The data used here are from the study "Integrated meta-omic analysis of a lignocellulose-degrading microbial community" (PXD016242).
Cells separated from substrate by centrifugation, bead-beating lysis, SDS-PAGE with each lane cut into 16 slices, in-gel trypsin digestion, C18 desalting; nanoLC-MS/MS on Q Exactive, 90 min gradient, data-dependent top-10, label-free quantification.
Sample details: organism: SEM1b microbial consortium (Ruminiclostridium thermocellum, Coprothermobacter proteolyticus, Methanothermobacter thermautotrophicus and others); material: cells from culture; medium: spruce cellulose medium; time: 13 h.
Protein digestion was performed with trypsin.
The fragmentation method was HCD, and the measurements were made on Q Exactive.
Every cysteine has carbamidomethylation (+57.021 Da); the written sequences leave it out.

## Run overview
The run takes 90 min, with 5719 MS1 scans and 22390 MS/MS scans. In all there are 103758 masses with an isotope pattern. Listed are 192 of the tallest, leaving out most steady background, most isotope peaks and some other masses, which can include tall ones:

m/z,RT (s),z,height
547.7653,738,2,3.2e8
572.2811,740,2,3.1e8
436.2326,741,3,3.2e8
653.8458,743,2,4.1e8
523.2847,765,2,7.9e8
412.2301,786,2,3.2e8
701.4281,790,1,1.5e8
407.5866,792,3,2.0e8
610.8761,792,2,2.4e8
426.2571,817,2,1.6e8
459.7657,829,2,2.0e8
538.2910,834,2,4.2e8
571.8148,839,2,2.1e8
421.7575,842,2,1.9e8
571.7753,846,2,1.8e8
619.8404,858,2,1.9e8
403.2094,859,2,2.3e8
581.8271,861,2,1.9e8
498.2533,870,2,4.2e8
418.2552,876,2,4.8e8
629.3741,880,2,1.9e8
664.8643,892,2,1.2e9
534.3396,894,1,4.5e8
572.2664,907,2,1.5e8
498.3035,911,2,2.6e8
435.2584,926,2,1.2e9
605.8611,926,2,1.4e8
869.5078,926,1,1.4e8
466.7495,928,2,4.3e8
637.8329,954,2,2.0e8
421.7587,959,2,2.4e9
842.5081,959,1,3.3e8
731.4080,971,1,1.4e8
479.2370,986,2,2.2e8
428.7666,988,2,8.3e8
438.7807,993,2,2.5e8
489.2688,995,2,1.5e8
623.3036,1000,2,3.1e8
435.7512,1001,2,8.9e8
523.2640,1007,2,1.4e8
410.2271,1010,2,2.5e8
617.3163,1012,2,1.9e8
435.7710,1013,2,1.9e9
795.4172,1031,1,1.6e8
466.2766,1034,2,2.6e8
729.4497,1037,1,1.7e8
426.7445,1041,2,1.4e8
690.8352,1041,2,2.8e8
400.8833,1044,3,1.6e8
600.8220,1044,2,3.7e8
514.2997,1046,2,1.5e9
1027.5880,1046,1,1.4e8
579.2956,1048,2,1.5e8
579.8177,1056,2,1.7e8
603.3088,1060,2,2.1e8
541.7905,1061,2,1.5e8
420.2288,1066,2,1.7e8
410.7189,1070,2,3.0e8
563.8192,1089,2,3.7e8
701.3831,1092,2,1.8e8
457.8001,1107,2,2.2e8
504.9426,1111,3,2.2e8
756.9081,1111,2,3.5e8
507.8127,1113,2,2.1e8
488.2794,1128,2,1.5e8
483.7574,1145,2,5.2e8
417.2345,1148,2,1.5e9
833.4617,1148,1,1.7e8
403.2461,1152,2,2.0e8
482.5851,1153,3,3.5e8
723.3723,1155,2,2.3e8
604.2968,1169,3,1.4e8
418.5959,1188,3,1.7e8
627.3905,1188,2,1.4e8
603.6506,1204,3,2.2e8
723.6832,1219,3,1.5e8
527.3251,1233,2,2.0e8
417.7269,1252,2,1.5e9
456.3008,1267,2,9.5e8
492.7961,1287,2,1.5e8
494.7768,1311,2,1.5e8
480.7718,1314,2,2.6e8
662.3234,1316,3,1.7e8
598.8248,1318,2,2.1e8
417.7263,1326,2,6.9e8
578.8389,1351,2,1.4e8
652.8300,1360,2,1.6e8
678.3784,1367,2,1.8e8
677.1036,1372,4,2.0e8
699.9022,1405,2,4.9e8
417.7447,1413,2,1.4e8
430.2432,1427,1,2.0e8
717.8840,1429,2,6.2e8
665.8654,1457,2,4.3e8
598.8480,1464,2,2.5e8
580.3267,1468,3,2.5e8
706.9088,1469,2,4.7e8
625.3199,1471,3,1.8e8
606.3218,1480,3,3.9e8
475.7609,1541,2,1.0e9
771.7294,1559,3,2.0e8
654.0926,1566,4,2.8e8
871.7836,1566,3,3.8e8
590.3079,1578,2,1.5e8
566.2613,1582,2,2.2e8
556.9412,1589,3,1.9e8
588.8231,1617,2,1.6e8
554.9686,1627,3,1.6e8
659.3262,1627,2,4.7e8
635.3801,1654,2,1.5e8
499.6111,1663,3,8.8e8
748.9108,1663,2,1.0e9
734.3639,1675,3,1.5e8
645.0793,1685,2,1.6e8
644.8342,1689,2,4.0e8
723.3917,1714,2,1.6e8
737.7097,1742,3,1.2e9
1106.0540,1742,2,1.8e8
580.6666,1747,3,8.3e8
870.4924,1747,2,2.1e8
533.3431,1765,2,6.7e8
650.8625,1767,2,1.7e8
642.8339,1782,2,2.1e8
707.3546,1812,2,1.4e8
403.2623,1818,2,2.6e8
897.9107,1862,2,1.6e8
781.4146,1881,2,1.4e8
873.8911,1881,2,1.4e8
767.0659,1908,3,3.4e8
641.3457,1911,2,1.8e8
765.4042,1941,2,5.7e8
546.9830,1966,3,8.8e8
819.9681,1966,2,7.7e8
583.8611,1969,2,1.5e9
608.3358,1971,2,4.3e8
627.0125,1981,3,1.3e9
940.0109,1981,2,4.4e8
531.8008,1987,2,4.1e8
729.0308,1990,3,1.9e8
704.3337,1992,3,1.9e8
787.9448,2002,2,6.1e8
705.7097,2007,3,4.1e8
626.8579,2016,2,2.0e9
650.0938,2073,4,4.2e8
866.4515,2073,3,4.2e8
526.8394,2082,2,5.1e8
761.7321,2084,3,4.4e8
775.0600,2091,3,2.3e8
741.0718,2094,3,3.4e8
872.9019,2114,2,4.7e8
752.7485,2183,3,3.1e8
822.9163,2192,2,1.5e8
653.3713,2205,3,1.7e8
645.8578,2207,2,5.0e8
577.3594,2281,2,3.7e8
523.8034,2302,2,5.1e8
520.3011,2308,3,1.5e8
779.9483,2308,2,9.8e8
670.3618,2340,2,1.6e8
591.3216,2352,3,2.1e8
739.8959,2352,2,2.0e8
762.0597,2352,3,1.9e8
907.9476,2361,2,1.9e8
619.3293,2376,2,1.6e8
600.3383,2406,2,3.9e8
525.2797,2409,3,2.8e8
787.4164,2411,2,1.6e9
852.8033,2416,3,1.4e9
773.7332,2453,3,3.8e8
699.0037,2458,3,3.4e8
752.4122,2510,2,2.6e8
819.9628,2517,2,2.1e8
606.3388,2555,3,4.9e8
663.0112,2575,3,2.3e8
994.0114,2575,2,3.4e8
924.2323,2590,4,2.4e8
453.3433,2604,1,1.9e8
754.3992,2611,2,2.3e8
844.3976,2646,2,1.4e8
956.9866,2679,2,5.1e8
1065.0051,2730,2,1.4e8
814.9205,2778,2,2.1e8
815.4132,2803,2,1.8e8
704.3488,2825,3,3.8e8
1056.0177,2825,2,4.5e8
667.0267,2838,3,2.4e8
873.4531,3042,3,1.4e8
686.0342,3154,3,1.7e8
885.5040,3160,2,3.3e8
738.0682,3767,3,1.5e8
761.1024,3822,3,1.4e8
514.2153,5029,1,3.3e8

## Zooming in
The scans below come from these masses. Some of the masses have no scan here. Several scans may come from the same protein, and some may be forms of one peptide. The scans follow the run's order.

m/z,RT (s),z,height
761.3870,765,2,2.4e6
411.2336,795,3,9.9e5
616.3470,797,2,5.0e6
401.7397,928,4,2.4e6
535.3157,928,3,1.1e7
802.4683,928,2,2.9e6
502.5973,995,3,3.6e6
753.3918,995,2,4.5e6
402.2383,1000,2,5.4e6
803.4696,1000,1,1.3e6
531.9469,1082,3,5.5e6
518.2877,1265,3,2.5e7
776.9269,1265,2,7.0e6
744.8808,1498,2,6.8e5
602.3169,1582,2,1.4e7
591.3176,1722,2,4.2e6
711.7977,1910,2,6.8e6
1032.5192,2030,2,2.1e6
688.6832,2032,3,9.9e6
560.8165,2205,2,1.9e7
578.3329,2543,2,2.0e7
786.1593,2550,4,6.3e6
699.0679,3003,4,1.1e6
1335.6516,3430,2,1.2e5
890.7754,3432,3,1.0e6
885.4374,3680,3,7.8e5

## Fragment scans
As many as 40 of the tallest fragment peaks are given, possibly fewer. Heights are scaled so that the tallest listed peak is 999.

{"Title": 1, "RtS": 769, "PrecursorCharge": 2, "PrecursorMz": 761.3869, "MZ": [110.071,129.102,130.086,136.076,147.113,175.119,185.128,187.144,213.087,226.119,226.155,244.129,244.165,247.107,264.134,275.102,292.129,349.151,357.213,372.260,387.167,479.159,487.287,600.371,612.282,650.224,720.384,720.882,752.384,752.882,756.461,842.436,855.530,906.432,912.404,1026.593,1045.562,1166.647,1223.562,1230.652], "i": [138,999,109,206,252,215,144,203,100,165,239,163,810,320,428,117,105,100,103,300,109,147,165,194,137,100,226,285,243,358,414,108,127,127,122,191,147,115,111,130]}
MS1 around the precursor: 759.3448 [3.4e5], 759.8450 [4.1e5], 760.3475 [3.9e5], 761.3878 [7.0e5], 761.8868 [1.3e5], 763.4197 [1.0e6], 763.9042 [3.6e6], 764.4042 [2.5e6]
Top candidate: QYGM(ox)GNVGVLDKPK, probability 90%
Assigned peaks: 129.102 is y(1)-H2O; 130.086 is y(1)-NH3; 136.076 is imm(Y); 147.113 is y(1); 226.155 is y(2)-H2O; 244.129 is int. DK; 244.165 is y(2); 264.134 is a(2); 275.102 is b(2)-NH3; 292.129 is b(2); 349.151 is b(3); 357.213 is int. LDK; 372.260 is y(3); 479.159 is b(4)-NH3; 487.287 is y(4); 600.371 is y(5); 650.224 is b(6)-NH3; 752.384 is parent-H2O(2+); 752.882 is parent-NH3(2+); 756.461 is y(7); 855.530 is y(8); 1026.593 is y(10); 1166.647 is y(12)-CH4SO; 1230.652 is y(12)

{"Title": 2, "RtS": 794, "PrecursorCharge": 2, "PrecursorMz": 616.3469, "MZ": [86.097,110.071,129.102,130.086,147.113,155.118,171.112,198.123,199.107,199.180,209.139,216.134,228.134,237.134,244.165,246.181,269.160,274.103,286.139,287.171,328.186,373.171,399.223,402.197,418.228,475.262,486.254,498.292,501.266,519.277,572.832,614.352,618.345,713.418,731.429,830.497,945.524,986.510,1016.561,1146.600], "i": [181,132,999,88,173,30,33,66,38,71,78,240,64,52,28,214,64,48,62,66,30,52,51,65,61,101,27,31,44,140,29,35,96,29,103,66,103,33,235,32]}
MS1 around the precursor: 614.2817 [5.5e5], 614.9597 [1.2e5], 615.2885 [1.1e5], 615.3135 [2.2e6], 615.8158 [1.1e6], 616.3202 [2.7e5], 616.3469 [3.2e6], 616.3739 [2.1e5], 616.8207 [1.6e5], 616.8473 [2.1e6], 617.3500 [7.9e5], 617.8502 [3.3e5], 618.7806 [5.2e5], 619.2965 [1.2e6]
Top candidate: SKADVLVTGDVK, probability 99%
Assigned peaks: 86.097 is imm(L/I); 129.102 is y(1)-H2O; 130.086 is y(1)-NH3; 147.113 is y(1); 198.123 is b(2)-H2O; 199.107 is b(2)-NH3; 216.134 is b(2); 246.181 is y(2); 269.160 is b(3)-H2O; 274.103 is int. TGD; 286.139 is int. ADV; 287.171 is b(3); 328.186 is int. DVL; 373.171 is int. VTGD; 399.223 is b(8)-NH3(2+); 402.197 is b(4); 418.228 is y(4); 501.266 is b(5); 519.277 is y(5); 572.832 is y(11)(2+); 614.352 is b(6); 618.345 is y(6); 713.418 is b(7); 731.429 is y(7); 830.497 is y(8); 945.524 is y(9); 986.510 is b(10); 1016.561 is y(10)

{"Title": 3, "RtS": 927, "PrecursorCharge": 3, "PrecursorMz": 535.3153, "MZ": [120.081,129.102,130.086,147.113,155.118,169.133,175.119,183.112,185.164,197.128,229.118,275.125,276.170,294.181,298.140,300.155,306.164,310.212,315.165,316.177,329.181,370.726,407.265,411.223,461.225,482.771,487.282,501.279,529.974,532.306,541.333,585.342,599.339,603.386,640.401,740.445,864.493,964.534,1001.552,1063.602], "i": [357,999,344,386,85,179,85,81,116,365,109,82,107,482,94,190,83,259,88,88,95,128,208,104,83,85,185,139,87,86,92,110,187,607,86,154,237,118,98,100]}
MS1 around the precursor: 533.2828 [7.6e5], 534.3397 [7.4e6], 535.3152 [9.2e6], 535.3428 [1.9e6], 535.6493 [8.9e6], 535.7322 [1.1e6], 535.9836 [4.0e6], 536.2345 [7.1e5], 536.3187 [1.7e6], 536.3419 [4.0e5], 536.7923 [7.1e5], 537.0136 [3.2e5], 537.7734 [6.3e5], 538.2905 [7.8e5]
Top candidate: KADLIVSHHPVIFK, probability 99%
Assigned peaks: 120.081 is imm(F); 129.102 is y(1)-H2O; 130.086 is y(1)-NH3; 147.113 is y(1); 169.133 is int. PV-CO; 183.112 is b(2)-NH3; 197.128 is int. PV; 229.118 is int. DL; 275.125 is int. HH; 276.170 is y(2)-H2O; 294.181 is y(2); 298.140 is b(3)-NH3; 300.155 is int. ADL; 310.212 is int. PVI; 315.165 is b(3); 370.726 is y(6)(2+); 407.265 is y(3); 411.223 is b(4)-NH3; 461.225 is int. VSHH; 482.771 is y(8)(2+); 501.279 is b(9)(2+); 532.306 is y(9)(2+); 541.333 is b(5); 599.339 is b(11)(2+); 603.386 is y(5); 640.401 is b(6); 740.445 is y(6); 864.493 is b(8); 964.534 is y(8); 1001.552 is b(9); 1063.602 is y(9)

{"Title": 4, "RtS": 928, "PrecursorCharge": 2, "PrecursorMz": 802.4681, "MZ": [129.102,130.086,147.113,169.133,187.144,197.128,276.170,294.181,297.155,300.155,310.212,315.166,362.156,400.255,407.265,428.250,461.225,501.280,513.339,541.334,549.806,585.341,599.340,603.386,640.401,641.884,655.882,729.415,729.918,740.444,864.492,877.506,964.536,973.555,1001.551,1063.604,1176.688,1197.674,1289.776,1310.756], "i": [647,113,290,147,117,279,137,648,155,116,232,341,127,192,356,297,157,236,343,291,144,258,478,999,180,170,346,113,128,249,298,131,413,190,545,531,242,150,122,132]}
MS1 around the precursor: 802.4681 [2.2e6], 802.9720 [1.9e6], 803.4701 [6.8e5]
The same neutral mass as scan 3, at another charge and at about the same time. Shared peaks include that scan's b(11)(2+), y(1), y(2), y(3), y(5), y(6), y(8) and y(9).
Top candidate: KADLIVSHHPVIFK, probability 99%
Assigned peaks: 129.102 is y(1)-H2O; 130.086 is y(1)-NH3; 147.113 is y(1); 169.133 is int. PV-CO; 197.128 is int. PV; 276.170 is y(2)-H2O; 294.181 is y(2); 297.155 is b(3)-H2O; 300.155 is int. ADL; 310.212 is int. PVI; 315.166 is b(3); 362.156 is int. SHH; 400.255 is a(4); 407.265 is y(3); 428.250 is b(4); 461.225 is int. VSHH; 501.280 is b(9)(2+); 513.339 is a(5); 541.334 is b(5); 549.806 is b(10)(2+); 599.340 is b(11)(2+); 603.386 is y(5); 640.401 is b(6); 655.882 is b(12)(2+); 729.415 is b(13)(2+); 729.918 is b(13)(2+) iso1; 740.444 is y(6); 864.492 is b(8); 877.506 is y(7); 964.536 is y(8); 973.555 is a(9); 1001.551 is b(9); 1063.604 is y(9); 1176.688 is y(10); 1197.674 is b(11); 1289.776 is y(11); 1310.756 is b(12)

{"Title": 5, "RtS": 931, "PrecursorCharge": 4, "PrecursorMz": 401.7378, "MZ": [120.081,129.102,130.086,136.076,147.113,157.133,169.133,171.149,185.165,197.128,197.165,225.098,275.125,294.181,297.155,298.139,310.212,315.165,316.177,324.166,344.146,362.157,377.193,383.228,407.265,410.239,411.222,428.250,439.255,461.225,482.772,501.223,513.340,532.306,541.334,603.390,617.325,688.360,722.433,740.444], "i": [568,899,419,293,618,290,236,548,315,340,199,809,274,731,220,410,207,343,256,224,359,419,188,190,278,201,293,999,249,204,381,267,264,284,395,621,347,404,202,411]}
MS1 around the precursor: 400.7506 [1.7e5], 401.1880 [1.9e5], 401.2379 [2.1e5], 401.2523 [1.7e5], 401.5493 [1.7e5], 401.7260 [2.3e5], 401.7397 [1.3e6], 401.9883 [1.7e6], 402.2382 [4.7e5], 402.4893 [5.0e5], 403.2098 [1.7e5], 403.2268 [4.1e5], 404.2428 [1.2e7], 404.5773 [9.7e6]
Same neutral mass as scan 4, in a different charge state and at about the same time. Shared peaks include scan 4's b(3), b(4), b(5), y(1), y(2), y(3), y(5) and y(6).
Top candidate: KADLIVSHHPVIFK, probability 99%
Assigned peaks: 120.081 is imm(F); 129.102 is y(1)-H2O; 130.086 is y(1)-NH3; 147.113 is y(1); 169.133 is int. PV-CO; 197.128 is int. PV; 225.098 is int. SH; 275.125 is int. HH; 294.181 is y(2); 297.155 is b(3)-H2O; 298.139 is b(3)-NH3; 310.212 is int. PVI; 315.165 is b(3); 324.166 is int. VSH; 344.146 is int. SHH-H2O; 362.157 is int. SHH; 407.265 is y(3); 410.239 is b(4)-H2O; 411.222 is b(4)-NH3; 428.250 is b(4); 439.255 is y(7)(2+); 461.225 is int. VSHH; 482.772 is y(8)(2+); 513.340 is a(5); 532.306 is y(9)(2+); 541.334 is b(5); 603.390 is y(5); 740.444 is y(6)

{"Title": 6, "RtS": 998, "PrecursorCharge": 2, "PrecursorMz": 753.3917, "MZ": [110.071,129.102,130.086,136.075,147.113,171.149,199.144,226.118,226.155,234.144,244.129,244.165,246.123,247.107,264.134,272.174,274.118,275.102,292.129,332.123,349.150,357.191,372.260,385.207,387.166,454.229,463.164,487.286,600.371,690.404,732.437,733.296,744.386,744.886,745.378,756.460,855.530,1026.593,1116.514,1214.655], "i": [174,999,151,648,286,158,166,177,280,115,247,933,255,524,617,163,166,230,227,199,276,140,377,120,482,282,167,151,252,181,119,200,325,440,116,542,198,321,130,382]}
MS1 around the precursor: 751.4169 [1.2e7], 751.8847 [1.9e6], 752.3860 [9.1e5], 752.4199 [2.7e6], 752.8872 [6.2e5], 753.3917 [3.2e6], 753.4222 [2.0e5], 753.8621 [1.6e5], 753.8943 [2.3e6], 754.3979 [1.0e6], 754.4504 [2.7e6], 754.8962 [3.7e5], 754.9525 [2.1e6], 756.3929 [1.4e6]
Compared with scan 1, this peptide measures about 15.99 Da lighter. Shared peaks include that scan's y(1), y(2), y(3), y(4), y(5), y(7), y(8) and y(10). Moved by the same mass: that scan's y(12) to 1214.655.
Top candidate: QYGMGNVGVLDKPK, probability 99%
Assigned peaks: 129.102 is y(1)-H2O; 130.086 is y(1)-NH3; 136.075 is imm(Y); 147.113 is y(1); 226.155 is y(2)-H2O; 244.129 is int. DK; 244.165 is y(2); 264.134 is a(2); 274.118 is b(2)-H2O; 275.102 is b(2)-NH3; 292.129 is b(2); 332.123 is b(3)-NH3; 349.150 is b(3); 372.260 is y(3); 385.207 is int. GVLD; 463.164 is b(4)-NH3; 487.286 is y(4); 600.371 is y(5); 733.296 is b(7)-NH3; 744.386 is parent-H2O(2+); 744.886 is parent-NH3(2+); 756.460 is y(7); 855.530 is y(8); 1026.593 is y(10); 1116.514 is b(11)-H2O; 1214.655 is y(12)

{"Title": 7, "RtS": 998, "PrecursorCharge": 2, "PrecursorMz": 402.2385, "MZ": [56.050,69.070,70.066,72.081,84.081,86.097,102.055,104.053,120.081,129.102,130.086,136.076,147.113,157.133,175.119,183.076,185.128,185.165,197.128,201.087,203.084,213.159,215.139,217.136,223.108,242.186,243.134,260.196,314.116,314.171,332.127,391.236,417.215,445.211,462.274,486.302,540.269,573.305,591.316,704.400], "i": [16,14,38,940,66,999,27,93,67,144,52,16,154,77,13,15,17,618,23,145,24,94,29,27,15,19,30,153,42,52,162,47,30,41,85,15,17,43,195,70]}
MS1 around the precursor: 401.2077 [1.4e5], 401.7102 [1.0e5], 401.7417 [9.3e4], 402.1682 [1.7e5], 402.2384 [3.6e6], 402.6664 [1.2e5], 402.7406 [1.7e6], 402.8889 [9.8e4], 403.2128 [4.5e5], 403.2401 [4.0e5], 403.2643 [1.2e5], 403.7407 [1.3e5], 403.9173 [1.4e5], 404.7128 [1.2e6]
Top candidate: VIEAMIK, probability 95%
Assigned peaks: 72.081 is imm(V); 84.081 is imm(K-NH3); 86.097 is imm(L/I); 102.055 is imm(E); 104.053 is imm(M); 129.102 is y(1)-H2O; 130.086 is y(1)-NH3; 147.113 is y(1); 183.076 is int. EA-H2O; 185.165 is a(2); 201.087 is int. EA; 203.084 is int. AM; 213.159 is b(2); 215.139 is int. IE-CO; 242.186 is y(2)-H2O; 243.134 is int. IE; 260.196 is y(2); 314.116 is int. EAM-H2O; 314.171 is int. IEA; 332.127 is int. EAM; 391.236 is y(3); 445.211 is int. IEAM; 462.274 is y(4); 573.305 is y(5)-H2O; 591.316 is y(5); 704.400 is y(6)

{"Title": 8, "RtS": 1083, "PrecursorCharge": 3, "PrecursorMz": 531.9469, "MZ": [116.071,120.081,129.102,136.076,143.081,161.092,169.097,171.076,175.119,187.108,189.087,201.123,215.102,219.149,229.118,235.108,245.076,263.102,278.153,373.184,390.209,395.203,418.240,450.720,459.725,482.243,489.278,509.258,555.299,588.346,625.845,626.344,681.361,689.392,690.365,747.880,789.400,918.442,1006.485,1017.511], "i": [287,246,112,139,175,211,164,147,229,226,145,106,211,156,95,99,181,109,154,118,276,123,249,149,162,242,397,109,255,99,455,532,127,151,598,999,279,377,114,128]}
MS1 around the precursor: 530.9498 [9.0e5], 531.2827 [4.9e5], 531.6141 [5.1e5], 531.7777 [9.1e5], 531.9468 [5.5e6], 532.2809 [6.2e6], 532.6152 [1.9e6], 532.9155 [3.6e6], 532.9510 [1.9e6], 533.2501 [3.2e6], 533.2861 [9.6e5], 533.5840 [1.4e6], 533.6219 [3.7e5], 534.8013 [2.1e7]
Top candidate: VDEYRIETVVSQR, probability 99%
Assigned peaks: 136.076 is imm(Y); 175.119 is y(1); 187.108 is a(2); 201.123 is int. TV; 215.102 is b(2); 245.076 is int. DE; 373.184 is y(3)-NH3; 390.209 is y(3); 489.278 is y(4); 588.346 is y(5); 625.845 is y(10)(2+); 626.344 is y(10)(2+) iso1; 681.361 is y(11)-H2O(2+); 689.392 is y(6); 690.365 is y(11)(2+); 747.880 is y(12)(2+); 1006.485 is b(8)

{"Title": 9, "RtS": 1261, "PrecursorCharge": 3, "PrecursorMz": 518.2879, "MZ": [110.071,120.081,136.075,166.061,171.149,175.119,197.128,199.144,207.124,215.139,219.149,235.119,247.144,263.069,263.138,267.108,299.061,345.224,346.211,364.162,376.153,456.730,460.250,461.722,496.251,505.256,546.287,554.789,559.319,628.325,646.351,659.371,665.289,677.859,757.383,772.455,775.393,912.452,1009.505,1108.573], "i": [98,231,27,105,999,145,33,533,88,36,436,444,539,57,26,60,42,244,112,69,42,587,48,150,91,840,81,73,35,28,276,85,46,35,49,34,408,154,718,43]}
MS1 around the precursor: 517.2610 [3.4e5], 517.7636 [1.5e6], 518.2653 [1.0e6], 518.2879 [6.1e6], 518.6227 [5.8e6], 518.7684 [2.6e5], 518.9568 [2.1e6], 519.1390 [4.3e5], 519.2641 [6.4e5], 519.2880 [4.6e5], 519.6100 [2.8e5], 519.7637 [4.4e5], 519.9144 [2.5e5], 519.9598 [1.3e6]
Top candidate: VVVFVPHESVDAVR, probability 99%
Assigned peaks: 110.071 is imm(H); 120.081 is imm(F); 171.149 is a(2); 175.119 is y(1); 197.128 is int. VP; 199.144 is b(2); 207.124 is int. PH-CO; 219.149 is int. VF-CO; 235.119 is int. PH; 247.144 is int. VF; 267.108 is int. HE; 345.224 is y(3); 346.211 is int. VVF; 364.162 is int. PHE; 456.730 is y(8)(2+); 460.250 is y(4); 496.251 is y(9)-H2O(2+); 505.256 is y(9)(2+); 554.789 is y(10)(2+); 559.319 is y(5); 628.325 is y(11)(2+); 646.351 is y(6); 665.289 is int. PHESVD; 677.859 is y(12)(2+); 757.383 is y(7)-H2O; 775.393 is y(7); 912.452 is y(8); 1009.505 is y(9); 1108.573 is y(10)

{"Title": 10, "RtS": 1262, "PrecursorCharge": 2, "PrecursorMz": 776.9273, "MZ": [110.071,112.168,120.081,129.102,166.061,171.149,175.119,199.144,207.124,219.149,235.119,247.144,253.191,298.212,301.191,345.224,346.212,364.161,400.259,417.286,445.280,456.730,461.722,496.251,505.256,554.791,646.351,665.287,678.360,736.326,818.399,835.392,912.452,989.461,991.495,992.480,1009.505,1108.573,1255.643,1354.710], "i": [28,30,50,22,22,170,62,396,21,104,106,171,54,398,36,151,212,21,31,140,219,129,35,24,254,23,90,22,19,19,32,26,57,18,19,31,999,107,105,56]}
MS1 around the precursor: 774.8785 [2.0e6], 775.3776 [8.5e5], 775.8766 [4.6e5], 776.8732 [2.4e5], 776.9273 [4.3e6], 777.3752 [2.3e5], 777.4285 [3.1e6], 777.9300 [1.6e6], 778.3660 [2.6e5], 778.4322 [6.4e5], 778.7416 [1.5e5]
Same neutral mass as scan 9, in a different charge state and at about the same time. Shared peaks include scan 9's y(3), y(6), y(8), y(8)(2+), y(9), y(9)(2+), y(10) and y(10)(2+).
Top candidate: VVVFVPHESVDAVR, probability 99%
Assigned peaks: 110.071 is imm(H); 120.081 is imm(F); 171.149 is a(2); 175.119 is y(1); 199.144 is b(2); 207.124 is int. PH-CO; 219.149 is int. VF-CO; 235.119 is int. PH; 247.144 is int. VF; 298.212 is b(3); 345.224 is y(3); 346.212 is int. VVF; 364.161 is int. PHE; 417.286 is a(4); 445.280 is b(4); 456.730 is y(8)(2+); 496.251 is y(9)-H2O(2+); 505.256 is y(9)(2+); 554.791 is y(10)(2+); 646.351 is y(6); 665.287 is int. PHESVD; 912.452 is y(8); 991.495 is y(9)-H2O; 992.480 is y(9)-NH3; 1009.505 is y(9); 1108.573 is y(10); 1255.643 is y(11); 1354.710 is y(12)

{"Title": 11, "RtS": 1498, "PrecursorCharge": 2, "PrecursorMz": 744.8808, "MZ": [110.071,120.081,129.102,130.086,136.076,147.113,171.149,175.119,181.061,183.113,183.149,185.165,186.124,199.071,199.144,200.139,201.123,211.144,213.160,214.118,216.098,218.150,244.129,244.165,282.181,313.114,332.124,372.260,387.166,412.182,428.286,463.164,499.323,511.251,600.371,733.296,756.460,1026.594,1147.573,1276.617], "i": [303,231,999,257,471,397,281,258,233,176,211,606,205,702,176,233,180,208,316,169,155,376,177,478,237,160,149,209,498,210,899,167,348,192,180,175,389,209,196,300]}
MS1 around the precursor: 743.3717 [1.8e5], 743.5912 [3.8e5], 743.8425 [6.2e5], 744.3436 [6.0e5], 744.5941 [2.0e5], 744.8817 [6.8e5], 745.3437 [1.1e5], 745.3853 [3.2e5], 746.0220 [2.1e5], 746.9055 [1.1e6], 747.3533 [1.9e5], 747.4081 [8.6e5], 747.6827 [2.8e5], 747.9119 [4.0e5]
Against scan 6, this peptide measures about 17.02 Da lighter. Recurring here: scan 6's y(1), y(2), y(3), y(5), y(7) and y(10). Moved by the same mass: scan 6's b(3) to 332.124.
Top candidate: (pyro)-QYGMGNVGVLDKPK, probability 99%
Assigned peaks: 129.102 is y(1)-H2O; 130.086 is y(1)-NH3; 136.076 is imm(Y); 147.113 is y(1); 244.165 is y(2); 332.124 is b(3); 372.260 is y(3); 463.164 is b(4); 600.371 is y(5); 733.296 is b(7); 756.460 is y(7); 1026.594 is y(10)

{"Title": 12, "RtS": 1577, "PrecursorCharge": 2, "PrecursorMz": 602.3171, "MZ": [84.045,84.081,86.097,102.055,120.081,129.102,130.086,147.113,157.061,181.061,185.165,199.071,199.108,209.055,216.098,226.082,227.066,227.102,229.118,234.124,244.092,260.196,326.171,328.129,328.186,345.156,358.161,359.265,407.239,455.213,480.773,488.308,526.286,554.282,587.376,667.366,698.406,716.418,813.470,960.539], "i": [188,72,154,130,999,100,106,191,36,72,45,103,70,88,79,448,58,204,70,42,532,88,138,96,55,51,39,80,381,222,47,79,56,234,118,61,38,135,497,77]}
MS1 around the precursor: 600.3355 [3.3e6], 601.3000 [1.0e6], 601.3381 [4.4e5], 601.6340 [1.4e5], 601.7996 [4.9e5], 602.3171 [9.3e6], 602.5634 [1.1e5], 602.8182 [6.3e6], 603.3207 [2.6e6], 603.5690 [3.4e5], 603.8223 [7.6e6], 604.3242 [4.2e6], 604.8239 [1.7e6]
Top candidate: ENFPEVEVIK, probability 99%
Assigned peaks: 84.045 is imm(E-H2O); 84.081 is imm(K-NH3); 86.097 is imm(L/I); 102.055 is a(1); 120.081 is imm(F); 129.102 is y(1)-H2O; 130.086 is y(1)-NH3; 147.113 is y(1); 199.108 is int. PE-CO; 216.098 is a(2); 226.082 is b(2)-H2O; 227.066 is b(2)-NH3; 227.102 is int. PE; 229.118 is int. EV; 244.092 is b(2); 260.196 is y(2); 326.171 is int. PEV; 328.186 is int. VEV; 358.161 is int. EVE; 359.265 is y(3); 407.239 is y(7)(2+); 455.213 is int. PEVE; 480.773 is y(8)(2+); 488.308 is y(4); 554.282 is int. PEVEV; 587.376 is y(5); 667.366 is int. PEVEVI; 698.406 is y(6)-H2O; 716.418 is y(6); 813.470 is y(7); 960.539 is y(8)

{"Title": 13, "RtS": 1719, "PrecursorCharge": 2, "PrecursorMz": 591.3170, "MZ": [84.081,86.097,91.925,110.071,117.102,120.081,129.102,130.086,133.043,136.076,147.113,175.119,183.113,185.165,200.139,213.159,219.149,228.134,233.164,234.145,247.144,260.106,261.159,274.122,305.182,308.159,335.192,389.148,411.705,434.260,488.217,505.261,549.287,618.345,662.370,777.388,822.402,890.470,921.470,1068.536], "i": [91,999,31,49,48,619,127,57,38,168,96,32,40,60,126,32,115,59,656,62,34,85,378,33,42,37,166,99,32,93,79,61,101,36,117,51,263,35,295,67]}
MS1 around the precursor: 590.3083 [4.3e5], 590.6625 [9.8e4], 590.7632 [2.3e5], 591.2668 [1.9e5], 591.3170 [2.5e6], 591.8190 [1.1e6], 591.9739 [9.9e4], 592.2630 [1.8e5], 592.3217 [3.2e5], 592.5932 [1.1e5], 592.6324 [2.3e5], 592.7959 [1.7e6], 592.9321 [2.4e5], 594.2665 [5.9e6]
Top candidate: IFVCLDVTSK, probability 99%
Assigned peaks: 84.081 is imm(K-NH3); 86.097 is imm(L/I); 120.081 is imm(F); 129.102 is y(1)-H2O; 130.086 is y(1)-NH3; 133.043 is imm(C(cam)); 147.113 is y(1); 219.149 is int. FV-CO; 233.164 is a(2); 234.145 is y(2); 247.144 is int. FV; 260.106 is int. VC; 261.159 is b(2); 274.122 is int. CL; 335.192 is y(3); 389.148 is int. CLD; 411.705 is y(7)(2+); 434.260 is y(4); 488.217 is int. VCLD; 549.287 is y(5); 662.370 is y(6); 822.402 is y(7); 921.470 is y(8); 1068.536 is y(9)

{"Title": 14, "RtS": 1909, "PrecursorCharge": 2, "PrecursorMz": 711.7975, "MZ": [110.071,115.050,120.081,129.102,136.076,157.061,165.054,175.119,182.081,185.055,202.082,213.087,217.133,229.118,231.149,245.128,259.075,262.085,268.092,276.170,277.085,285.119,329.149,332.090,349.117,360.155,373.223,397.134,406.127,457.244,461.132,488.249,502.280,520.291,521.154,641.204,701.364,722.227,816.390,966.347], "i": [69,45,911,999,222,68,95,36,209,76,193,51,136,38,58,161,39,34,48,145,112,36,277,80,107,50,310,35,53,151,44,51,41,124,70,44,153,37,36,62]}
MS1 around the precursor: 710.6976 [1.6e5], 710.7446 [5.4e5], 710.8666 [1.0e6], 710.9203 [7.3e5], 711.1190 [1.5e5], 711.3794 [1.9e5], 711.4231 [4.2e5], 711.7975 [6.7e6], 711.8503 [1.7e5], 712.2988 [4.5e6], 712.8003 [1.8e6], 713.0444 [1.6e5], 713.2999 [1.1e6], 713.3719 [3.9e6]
Top candidate: SNM(ox)EEDPFKFY, probability 99%
Assigned peaks: 120.081 is imm(F); 136.076 is imm(Y); 182.081 is y(1); 185.055 is b(2)-NH3; 202.082 is b(2); 213.087 is int. DP; 217.133 is int. PF-CO; 245.128 is int. PF; 259.075 is int. M(ox)E-H2O; 262.085 is int. NM(ox); 276.170 is int. FK; 277.085 is int. M(ox)E; 285.119 is b(3)-CH4SO; 329.149 is y(2); 332.090 is b(3)-NH3; 349.117 is b(3); 360.155 is int. DPF; 373.223 is int. PFK; 406.127 is int. M(ox)EE; 457.244 is y(3); 461.132 is b(4)-NH3; 488.249 is int. DPFK; 520.291 is int. PFKF; 521.154 is int. M(ox)EED; 701.364 is y(5); 722.227 is b(6); 816.390 is y(6); 966.347 is b(8)

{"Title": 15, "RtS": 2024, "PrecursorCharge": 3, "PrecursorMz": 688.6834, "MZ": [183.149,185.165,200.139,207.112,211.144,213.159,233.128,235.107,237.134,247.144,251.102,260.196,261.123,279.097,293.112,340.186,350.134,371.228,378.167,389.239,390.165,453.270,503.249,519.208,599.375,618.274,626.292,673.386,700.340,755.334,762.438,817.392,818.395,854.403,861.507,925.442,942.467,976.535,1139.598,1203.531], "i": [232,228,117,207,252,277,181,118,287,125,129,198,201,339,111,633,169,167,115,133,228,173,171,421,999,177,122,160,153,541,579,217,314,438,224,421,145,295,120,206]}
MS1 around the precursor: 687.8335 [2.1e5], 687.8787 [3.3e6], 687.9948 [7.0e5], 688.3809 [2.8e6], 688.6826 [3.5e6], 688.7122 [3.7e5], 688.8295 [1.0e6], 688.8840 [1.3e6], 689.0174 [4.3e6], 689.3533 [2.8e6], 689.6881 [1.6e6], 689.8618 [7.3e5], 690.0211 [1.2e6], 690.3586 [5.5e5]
Top candidate: VHPYEEVAYDVYPLEIK, probability 99%
Assigned peaks: 183.149 is int. PL-CO; 207.112 is int. AY-CO; 211.144 is int. PL; 233.128 is int. PY-CO; 235.107 is int. AY; 237.134 is b(2); 251.102 is int. YD-CO; 260.196 is y(2); 261.123 is int. PY; 279.097 is int. YD; 293.112 is int. YE; 340.186 is int. PLE; 350.134 is int. AYD; 371.228 is y(3)-H2O; 378.167 is b(6)(2+); 389.239 is y(3); 390.165 is int. PYE; 453.270 is int. PLEI; 503.249 is int. YPLE; 519.208 is int. PYEE; 599.375 is y(5); 618.274 is int. PYEEV; 626.292 is b(5); 755.334 is b(6); 762.438 is y(6); 854.403 is b(7); 861.507 is y(7); 925.442 is b(8); 976.535 is y(8); 1139.598 is y(9); 1203.531 is b(10)

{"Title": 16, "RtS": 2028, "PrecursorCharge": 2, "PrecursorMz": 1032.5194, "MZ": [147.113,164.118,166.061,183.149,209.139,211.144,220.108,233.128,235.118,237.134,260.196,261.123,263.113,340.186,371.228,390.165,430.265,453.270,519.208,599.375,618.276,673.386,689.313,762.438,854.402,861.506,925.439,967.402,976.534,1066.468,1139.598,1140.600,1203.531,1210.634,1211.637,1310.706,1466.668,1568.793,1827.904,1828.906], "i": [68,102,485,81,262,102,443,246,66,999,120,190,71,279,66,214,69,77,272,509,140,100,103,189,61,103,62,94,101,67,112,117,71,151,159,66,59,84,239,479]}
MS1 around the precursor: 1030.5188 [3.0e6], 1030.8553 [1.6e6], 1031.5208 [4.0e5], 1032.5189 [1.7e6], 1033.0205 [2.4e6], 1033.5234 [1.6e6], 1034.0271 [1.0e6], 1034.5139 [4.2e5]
The same neutral mass as scan 15, in a different charge state and at about the same time. Recurring here: scan 15's b(8), b(10), y(2), y(5), y(6), y(7), y(8) and y(9).
Top candidate: VHPYEEVAYDVYPLEIK, probability 99%
Assigned peaks: 147.113 is y(1); 183.149 is int. PL-CO; 209.139 is a(2); 211.144 is int. PL; 233.128 is int. PY-CO; 235.118 is int. HP; 237.134 is b(2); 260.196 is y(2); 261.123 is int. PY; 340.186 is int. PLE; 371.228 is y(3)-H2O; 390.165 is int. PYE; 453.270 is int. PLEI; 519.208 is int. PYEE; 599.375 is y(5); 618.276 is int. PYEEV; 689.313 is int. PYEEVA; 762.438 is y(6); 854.402 is b(7); 861.506 is y(7); 925.439 is b(8); 976.534 is y(8); 1139.598 is y(9); 1140.600 is y(9) iso1; 1203.531 is b(10); 1210.634 is y(10); 1211.637 is y(10) iso1; 1827.904 is y(15); 1828.906 is y(15) iso1

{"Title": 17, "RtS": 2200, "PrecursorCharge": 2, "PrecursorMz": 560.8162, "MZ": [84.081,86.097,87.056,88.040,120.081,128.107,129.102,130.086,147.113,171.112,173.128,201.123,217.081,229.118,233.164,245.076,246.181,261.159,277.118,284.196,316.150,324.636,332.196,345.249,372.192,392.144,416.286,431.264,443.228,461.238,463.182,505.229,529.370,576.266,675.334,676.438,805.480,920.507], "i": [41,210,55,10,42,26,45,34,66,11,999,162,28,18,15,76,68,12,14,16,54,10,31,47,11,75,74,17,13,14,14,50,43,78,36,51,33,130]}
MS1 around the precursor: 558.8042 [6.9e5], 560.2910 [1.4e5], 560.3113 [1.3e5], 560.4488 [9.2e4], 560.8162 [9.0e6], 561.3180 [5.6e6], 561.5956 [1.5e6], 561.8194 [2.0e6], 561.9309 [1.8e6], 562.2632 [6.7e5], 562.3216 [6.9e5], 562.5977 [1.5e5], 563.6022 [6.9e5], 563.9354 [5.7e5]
Top candidate: SLDEFIAVVK, probability 99%
Assigned peaks: 84.081 is imm(K-NH3); 86.097 is imm(L/I); 88.040 is imm(D); 120.081 is imm(F); 129.102 is y(1)-H2O; 130.086 is y(1)-NH3; 147.113 is y(1); 171.112 is int. AV; 173.128 is a(2); 201.123 is b(2); 217.081 is int. DE-CO; 229.118 is int. LD; 233.164 is int. FI-CO; 245.076 is int. DE; 246.181 is y(2); 261.159 is int. FI; 277.118 is int. EF; 284.196 is int. IAV; 316.150 is b(3); 332.196 is int. FIA; 345.249 is y(3); 392.144 is int. DEF; 416.286 is y(4); 431.264 is int. FIAV; 461.238 is int. EFIA; 505.229 is int. LDEF; 529.370 is y(5); 676.438 is y(6); 805.480 is y(7); 920.507 is y(8)

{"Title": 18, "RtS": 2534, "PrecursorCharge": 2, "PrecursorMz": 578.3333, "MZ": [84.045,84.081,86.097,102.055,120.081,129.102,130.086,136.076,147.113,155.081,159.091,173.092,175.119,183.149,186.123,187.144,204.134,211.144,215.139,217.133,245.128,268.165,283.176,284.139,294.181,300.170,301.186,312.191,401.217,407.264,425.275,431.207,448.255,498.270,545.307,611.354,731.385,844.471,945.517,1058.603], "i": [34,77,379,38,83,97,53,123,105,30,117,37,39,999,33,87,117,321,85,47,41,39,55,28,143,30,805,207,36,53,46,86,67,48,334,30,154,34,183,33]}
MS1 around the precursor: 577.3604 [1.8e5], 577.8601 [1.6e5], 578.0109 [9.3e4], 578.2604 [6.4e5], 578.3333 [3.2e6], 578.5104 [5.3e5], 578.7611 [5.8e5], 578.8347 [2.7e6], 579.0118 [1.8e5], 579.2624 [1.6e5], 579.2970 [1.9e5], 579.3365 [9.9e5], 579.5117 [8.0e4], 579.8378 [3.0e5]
Top candidate: PITIWPFPGK, probability 90%; or LPTWLVRDR, probability 5%
The fragments do not clearly separate these candidates.
Assigned peaks under the best match: 84.081 is imm(K-NH3); 86.097 is imm(L/I); 120.081 is imm(F); 129.102 is y(1)-H2O; 130.086 is y(1)-NH3; 147.113 is y(1); 155.081 is int. PG; 159.091 is imm(W); 183.149 is a(2); 186.123 is y(2)-H2O; 187.144 is int. IT-CO; 204.134 is y(2); 211.144 is b(2); 215.139 is int. IT; 217.133 is int. PF-CO; 245.128 is int. PF; 283.176 is y(3)-H2O; 284.139 is int. WP; 294.181 is b(3)-H2O; 300.170 is int. IW; 301.186 is y(3); 312.191 is b(3); 401.217 is int. TIW; 407.264 is b(4)-H2O; 425.275 is b(4); 431.207 is int. WPF; 448.255 is y(4); 498.270 is int. TIWP; 545.307 is y(5); 611.354 is b(5); 731.385 is y(6); 844.471 is y(7); 945.517 is y(8); 1058.603 is y(9)

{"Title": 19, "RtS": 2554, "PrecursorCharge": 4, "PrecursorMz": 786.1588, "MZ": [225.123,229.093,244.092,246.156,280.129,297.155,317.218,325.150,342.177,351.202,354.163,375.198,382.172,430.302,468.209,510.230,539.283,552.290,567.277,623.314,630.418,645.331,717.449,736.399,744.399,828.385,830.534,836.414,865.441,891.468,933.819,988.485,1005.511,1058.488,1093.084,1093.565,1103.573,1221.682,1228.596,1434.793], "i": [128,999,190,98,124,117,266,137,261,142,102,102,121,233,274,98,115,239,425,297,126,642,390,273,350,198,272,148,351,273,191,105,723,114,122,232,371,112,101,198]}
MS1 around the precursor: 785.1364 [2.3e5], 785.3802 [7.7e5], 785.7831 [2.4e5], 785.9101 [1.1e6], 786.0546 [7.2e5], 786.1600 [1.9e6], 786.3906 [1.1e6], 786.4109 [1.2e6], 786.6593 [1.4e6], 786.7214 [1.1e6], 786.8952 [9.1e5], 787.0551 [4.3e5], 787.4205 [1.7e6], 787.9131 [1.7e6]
Top candidate: NNIGVYSAHTNLDVAHGGVNNYLSSILGLK picked at isotope +1, probability 85%
Assigned peaks: 229.093 is b(2); 317.218 is y(3); 325.150 is b(3)-NH3; 342.177 is b(3); 382.172 is b(4)-NH3; 430.302 is y(4); 630.418 is y(6); 717.449 is y(7); 830.534 is y(8); 933.819 is y(27)(3+); 1093.084 is y(21)(2+); 1221.682 is y(11); 1434.793 is y(14)

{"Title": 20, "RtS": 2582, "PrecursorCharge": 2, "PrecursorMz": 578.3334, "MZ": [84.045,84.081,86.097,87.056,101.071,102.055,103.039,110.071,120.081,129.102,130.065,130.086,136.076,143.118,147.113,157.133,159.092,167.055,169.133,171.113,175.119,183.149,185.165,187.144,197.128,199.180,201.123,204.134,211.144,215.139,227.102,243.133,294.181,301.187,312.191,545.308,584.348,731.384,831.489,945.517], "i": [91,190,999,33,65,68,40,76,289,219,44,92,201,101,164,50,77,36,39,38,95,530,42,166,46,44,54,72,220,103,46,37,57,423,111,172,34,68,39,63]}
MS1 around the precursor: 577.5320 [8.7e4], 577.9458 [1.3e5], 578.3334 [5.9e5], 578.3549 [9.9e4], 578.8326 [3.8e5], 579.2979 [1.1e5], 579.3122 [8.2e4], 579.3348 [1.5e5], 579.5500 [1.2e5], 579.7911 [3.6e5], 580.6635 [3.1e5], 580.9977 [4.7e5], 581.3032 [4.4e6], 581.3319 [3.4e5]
Same precursor as scan 18. Shared peaks include that scan's b(2), b(3), y(1), y(2), y(3), y(5), y(6) and y(8).
Top candidate: PITIWPFPGK, probability 90%; or LPTWLVRDR, probability 5%
The fragments do not clearly separate these candidates.
Assigned peaks under the best match: 84.081 is imm(K-NH3); 86.097 is imm(L/I); 120.081 is imm(F); 129.102 is y(1)-H2O; 130.086 is y(1)-NH3; 147.113 is y(1); 159.092 is imm(W); 183.149 is a(2); 187.144 is int. IT-CO; 197.128 is int. IT-H2O; 204.134 is y(2); 211.144 is b(2); 215.139 is int. IT; 294.181 is b(3)-H2O; 301.187 is y(3); 312.191 is b(3); 545.308 is y(5); 731.384 is y(6); 945.517 is y(8)

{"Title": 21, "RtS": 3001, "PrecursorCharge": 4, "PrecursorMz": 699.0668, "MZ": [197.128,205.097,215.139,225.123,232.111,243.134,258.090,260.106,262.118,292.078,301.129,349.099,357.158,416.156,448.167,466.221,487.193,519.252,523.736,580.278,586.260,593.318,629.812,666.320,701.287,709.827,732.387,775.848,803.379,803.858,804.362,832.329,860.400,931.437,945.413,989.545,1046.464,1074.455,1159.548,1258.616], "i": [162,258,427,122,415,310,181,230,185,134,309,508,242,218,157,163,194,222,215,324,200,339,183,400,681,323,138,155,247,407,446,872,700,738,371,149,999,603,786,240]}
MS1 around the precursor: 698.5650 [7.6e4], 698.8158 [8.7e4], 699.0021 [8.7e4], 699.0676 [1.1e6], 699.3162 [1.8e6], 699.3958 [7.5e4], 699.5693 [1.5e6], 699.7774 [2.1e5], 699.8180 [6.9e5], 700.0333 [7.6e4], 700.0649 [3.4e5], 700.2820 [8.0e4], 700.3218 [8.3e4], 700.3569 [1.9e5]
Top candidate: YHDAVDMLEIGMCVIDAGHFNTER, probability 99%
Assigned peaks: 215.139 is int. LE-CO; 225.123 is int. LE-H2O; 232.111 is int. CV-CO; 243.134 is int. LE; 260.106 is int. CV; 262.118 is int. FN; 292.078 is int. MC; 301.129 is b(2); 349.099 is int. GMC; 416.156 is b(3); 448.167 is int. GMCV; 466.221 is y(8)(2+); 487.193 is b(4); 519.252 is y(4); 523.736 is y(9)(2+); 580.278 is y(10)(2+); 586.260 is b(5); 629.812 is y(11)(2+); 666.320 is y(5); 701.287 is b(6); 709.827 is y(12)(2+); 803.379 is y(6); 803.858 is y(14)(2+); 804.362 is y(14)(2+) iso1; 832.329 is b(7); 860.400 is y(7); 931.437 is y(8); 945.413 is b(8); 1046.464 is y(9); 1074.455 is b(9); 1159.548 is y(10); 1258.616 is y(11)

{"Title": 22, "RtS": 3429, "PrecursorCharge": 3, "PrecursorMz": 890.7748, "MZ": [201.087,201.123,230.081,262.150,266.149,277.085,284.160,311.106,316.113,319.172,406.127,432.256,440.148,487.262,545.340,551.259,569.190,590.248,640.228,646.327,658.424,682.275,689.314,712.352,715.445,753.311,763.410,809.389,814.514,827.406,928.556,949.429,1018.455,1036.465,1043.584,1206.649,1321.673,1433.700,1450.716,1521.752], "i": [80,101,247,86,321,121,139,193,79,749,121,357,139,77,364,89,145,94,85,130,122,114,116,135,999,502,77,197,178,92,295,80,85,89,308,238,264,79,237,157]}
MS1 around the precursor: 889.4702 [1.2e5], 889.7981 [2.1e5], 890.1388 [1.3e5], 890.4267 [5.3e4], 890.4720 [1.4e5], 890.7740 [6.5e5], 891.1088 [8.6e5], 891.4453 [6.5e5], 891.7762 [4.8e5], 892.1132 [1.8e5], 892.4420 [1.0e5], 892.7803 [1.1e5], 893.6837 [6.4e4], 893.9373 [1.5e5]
Top candidate: YM(ox)EELAPVSLAEDYDNVGLLIGSR, probability 99%
Assigned peaks: 201.087 is int. AE; 201.123 is int. SL; 262.150 is y(2); 266.149 is int. PVS-H2O; 277.085 is int. M(ox)E; 284.160 is int. PVS; 311.106 is b(2); 316.113 is int. AED; 319.172 is y(3); 406.127 is int. M(ox)EE; 432.256 is y(4); 440.148 is b(3); 545.340 is y(5); 569.190 is b(4); 658.424 is y(6); 682.275 is b(5); 689.314 is b(6)-CH4SO; 715.445 is y(7); 753.311 is b(6); 814.514 is y(8); 928.556 is y(9); 949.429 is b(8); 1018.455 is b(9)-H2O; 1036.465 is b(9); 1043.584 is y(10); 1206.649 is y(11); 1321.673 is y(12); 1433.700 is y(13)-NH3; 1450.716 is y(13); 1521.752 is y(14)

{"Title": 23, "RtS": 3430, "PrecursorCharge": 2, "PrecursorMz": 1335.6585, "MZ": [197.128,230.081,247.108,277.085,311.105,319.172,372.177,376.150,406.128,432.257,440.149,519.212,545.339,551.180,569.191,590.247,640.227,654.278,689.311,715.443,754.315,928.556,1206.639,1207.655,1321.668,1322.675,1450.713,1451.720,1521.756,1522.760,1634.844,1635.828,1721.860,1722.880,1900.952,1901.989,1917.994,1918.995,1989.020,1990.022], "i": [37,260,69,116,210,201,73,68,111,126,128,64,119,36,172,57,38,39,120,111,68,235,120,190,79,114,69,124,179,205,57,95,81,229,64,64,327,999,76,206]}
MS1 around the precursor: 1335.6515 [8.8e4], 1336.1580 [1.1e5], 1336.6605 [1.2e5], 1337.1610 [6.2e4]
Same neutral mass as scan 22, at another charge and at about the same time. Recurring here: scan 22's y(4), y(5), y(7), y(9), y(11), y(12), y(13) and y(14).
Top candidate: YM(ox)EELAPVSLAEDYDNVGLLIGSR, probability 99%
Assigned peaks: 197.128 is int. PV; 247.108 is b(2)-CH4SO; 277.085 is int. M(ox)E; 311.105 is b(2); 319.172 is y(3); 372.177 is int. EEL; 376.150 is b(3)-CH4SO; 406.128 is int. M(ox)EE; 432.257 is y(4); 440.149 is b(3); 519.212 is int. M(ox)EEL; 545.339 is y(5); 551.180 is b(4)-H2O; 569.191 is b(4); 689.311 is b(6)-CH4SO; 715.443 is y(7); 928.556 is y(9); 1206.639 is y(11); 1321.668 is y(12); 1322.675 is y(12) iso1; 1450.713 is y(13); 1521.756 is y(14); 1522.760 is y(14) iso1; 1634.844 is y(15); 1721.860 is y(16); 1900.952 is y(18)-NH3; 1917.994 is y(18); 1989.020 is y(19)

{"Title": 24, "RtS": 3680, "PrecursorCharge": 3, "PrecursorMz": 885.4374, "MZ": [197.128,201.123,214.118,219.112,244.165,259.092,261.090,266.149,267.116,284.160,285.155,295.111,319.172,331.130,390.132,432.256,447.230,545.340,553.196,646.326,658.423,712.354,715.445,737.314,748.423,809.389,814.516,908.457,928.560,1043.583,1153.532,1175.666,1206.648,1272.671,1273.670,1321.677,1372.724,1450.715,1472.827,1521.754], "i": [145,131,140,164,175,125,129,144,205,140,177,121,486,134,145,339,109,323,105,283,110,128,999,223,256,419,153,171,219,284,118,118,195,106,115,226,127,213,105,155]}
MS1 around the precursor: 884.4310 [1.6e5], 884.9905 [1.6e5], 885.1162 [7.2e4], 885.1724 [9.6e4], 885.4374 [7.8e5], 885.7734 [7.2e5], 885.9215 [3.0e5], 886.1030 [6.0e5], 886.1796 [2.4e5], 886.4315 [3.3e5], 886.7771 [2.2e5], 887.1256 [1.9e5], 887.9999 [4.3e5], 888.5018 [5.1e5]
Compared with scan 23, this peptide measures about 16.01 Da lighter. Shared peaks include scan 23's y(4), y(5), y(7), y(9), y(11), y(12), y(13) and y(14).
Top candidate: YMEELAPVSLAEDYDNVGLLIGSR, probability 99%
Assigned peaks: 197.128 is int. PV; 201.123 is int. SL; 214.118 is int. NV; 259.092 is int. EE; 261.090 is int. ME; 266.149 is int. PVS-H2O; 267.116 is a(2); 284.160 is int. PVS; 295.111 is b(2); 319.172 is y(3); 390.132 is int. MEE; 432.256 is y(4); 545.340 is y(5); 553.196 is b(4); 658.423 is y(6); 715.445 is y(7); 737.314 is b(6); 814.516 is y(8); 928.560 is y(9); 1043.583 is y(10); 1206.648 is y(11); 1321.677 is y(12); 1450.715 is y(13); 1521.754 is y(14)

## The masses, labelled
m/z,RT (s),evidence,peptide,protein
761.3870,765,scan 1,QYGM(ox)GNVGVLDKPK,GTP cyclohydrolase 1 type 2 homolog (A3DDU7)
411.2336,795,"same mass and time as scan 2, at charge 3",SKADVLVTGDVK,GTP cyclohydrolase 1 type 2 homolog (A3DDU7)
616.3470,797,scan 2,SKADVLVTGDVK,GTP cyclohydrolase 1 type 2 homolog (A3DDU7)
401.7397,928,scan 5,KADLIVSHHPVIFK,GTP cyclohydrolase 1 type 2 homolog (A3DDU7)
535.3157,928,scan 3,KADLIVSHHPVIFK,GTP cyclohydrolase 1 type 2 homolog (A3DDU7)
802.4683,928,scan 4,KADLIVSHHPVIFK,GTP cyclohydrolase 1 type 2 homolog (A3DDU7)
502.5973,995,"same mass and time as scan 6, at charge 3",QYGMGNVGVLDKPK,GTP cyclohydrolase 1 type 2 homolog (A3DDU7)
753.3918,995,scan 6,QYGMGNVGVLDKPK,GTP cyclohydrolase 1 type 2 homolog (A3DDU7)
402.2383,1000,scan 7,VIEAMIK,GTP cyclohydrolase 1 type 2 homolog (A3DDU7)
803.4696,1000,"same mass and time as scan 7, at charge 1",VIEAMIK,GTP cyclohydrolase 1 type 2 homolog (A3DDU7)
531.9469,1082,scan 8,VDEYRIETVVSQR,GTP cyclohydrolase 1 type 2 homolog (A3DDU7)
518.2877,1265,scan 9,VVVFVPHESVDAVR,GTP cyclohydrolase 1 type 2 homolog (A3DDU7)
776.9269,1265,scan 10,VVVFVPHESVDAVR,GTP cyclohydrolase 1 type 2 homolog (A3DDU7)
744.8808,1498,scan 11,(pyro)-QYGMGNVGVLDKPK,GTP cyclohydrolase 1 type 2 homolog (A3DDU7)
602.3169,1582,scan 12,ENFPEVEVIK,GTP cyclohydrolase 1 type 2 homolog (A3DDU7)
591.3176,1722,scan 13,IFVCLDVTSK,GTP cyclohydrolase 1 type 2 homolog (A3DDU7)
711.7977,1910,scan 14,SNM(ox)EEDPFKFY,GTP cyclohydrolase 1 type 2 homolog (A3DDU7)
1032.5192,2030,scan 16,VHPYEEVAYDVYPLEIK,GTP cyclohydrolase 1 type 2 homolog (A3DDU7)
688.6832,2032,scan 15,VHPYEEVAYDVYPLEIK,GTP cyclohydrolase 1 type 2 homolog (A3DDU7)
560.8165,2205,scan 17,SLDEFIAVVK,GTP cyclohydrolase 1 type 2 homolog (A3DDU7)
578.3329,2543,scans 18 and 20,PITIWPFPGK,Ketoisovalerate oxidoreductase subunit VorB (VOR) (2-oxoisovalerate oxidoreductase beta chain) (2-oxoisovalerate ferredoxinreductase subunit beta) (B5Y8N5)
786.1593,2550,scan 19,NNIGVYSAHTNLDVAHGGVNNYLSSILGLK picked at isotope +1,GTP cyclohydrolase 1 type 2 homolog (A3DDU7)
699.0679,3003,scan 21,YHDAVDMLEIGMCVIDAGHFNTER,GTP cyclohydrolase 1 type 2 homolog (A3DDU7)
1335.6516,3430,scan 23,YM(ox)EELAPVSLAEDYDNVGLLIGSR,GTP cyclohydrolase 1 type 2 homolog (A3DDU7)
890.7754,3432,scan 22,YM(ox)EELAPVSLAEDYDNVGLLIGSR,GTP cyclohydrolase 1 type 2 homolog (A3DDU7)
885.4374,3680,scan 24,YMEELAPVSLAEDYDNVGLLIGSR,GTP cyclohydrolase 1 type 2 homolog (A3DDU7)

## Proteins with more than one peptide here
- Scans 1, 2, 3, 4, 5, 6, 7, 8, 9, 10, 11, 12, 13, 14, 15, 16, 17, 19, 21, 22, 23 and 24: 14 peptides of GTP cyclohydrolase 1 type 2 homolog (Cthe_0892, A3DDU7, Acetivibrio thermocellus). These scans cover residues 11-34, 41-50, 59-72, 93-122, 138-151, 197-209, 214-237, 240-263, 301-336 and 348-368 of its 368 residues.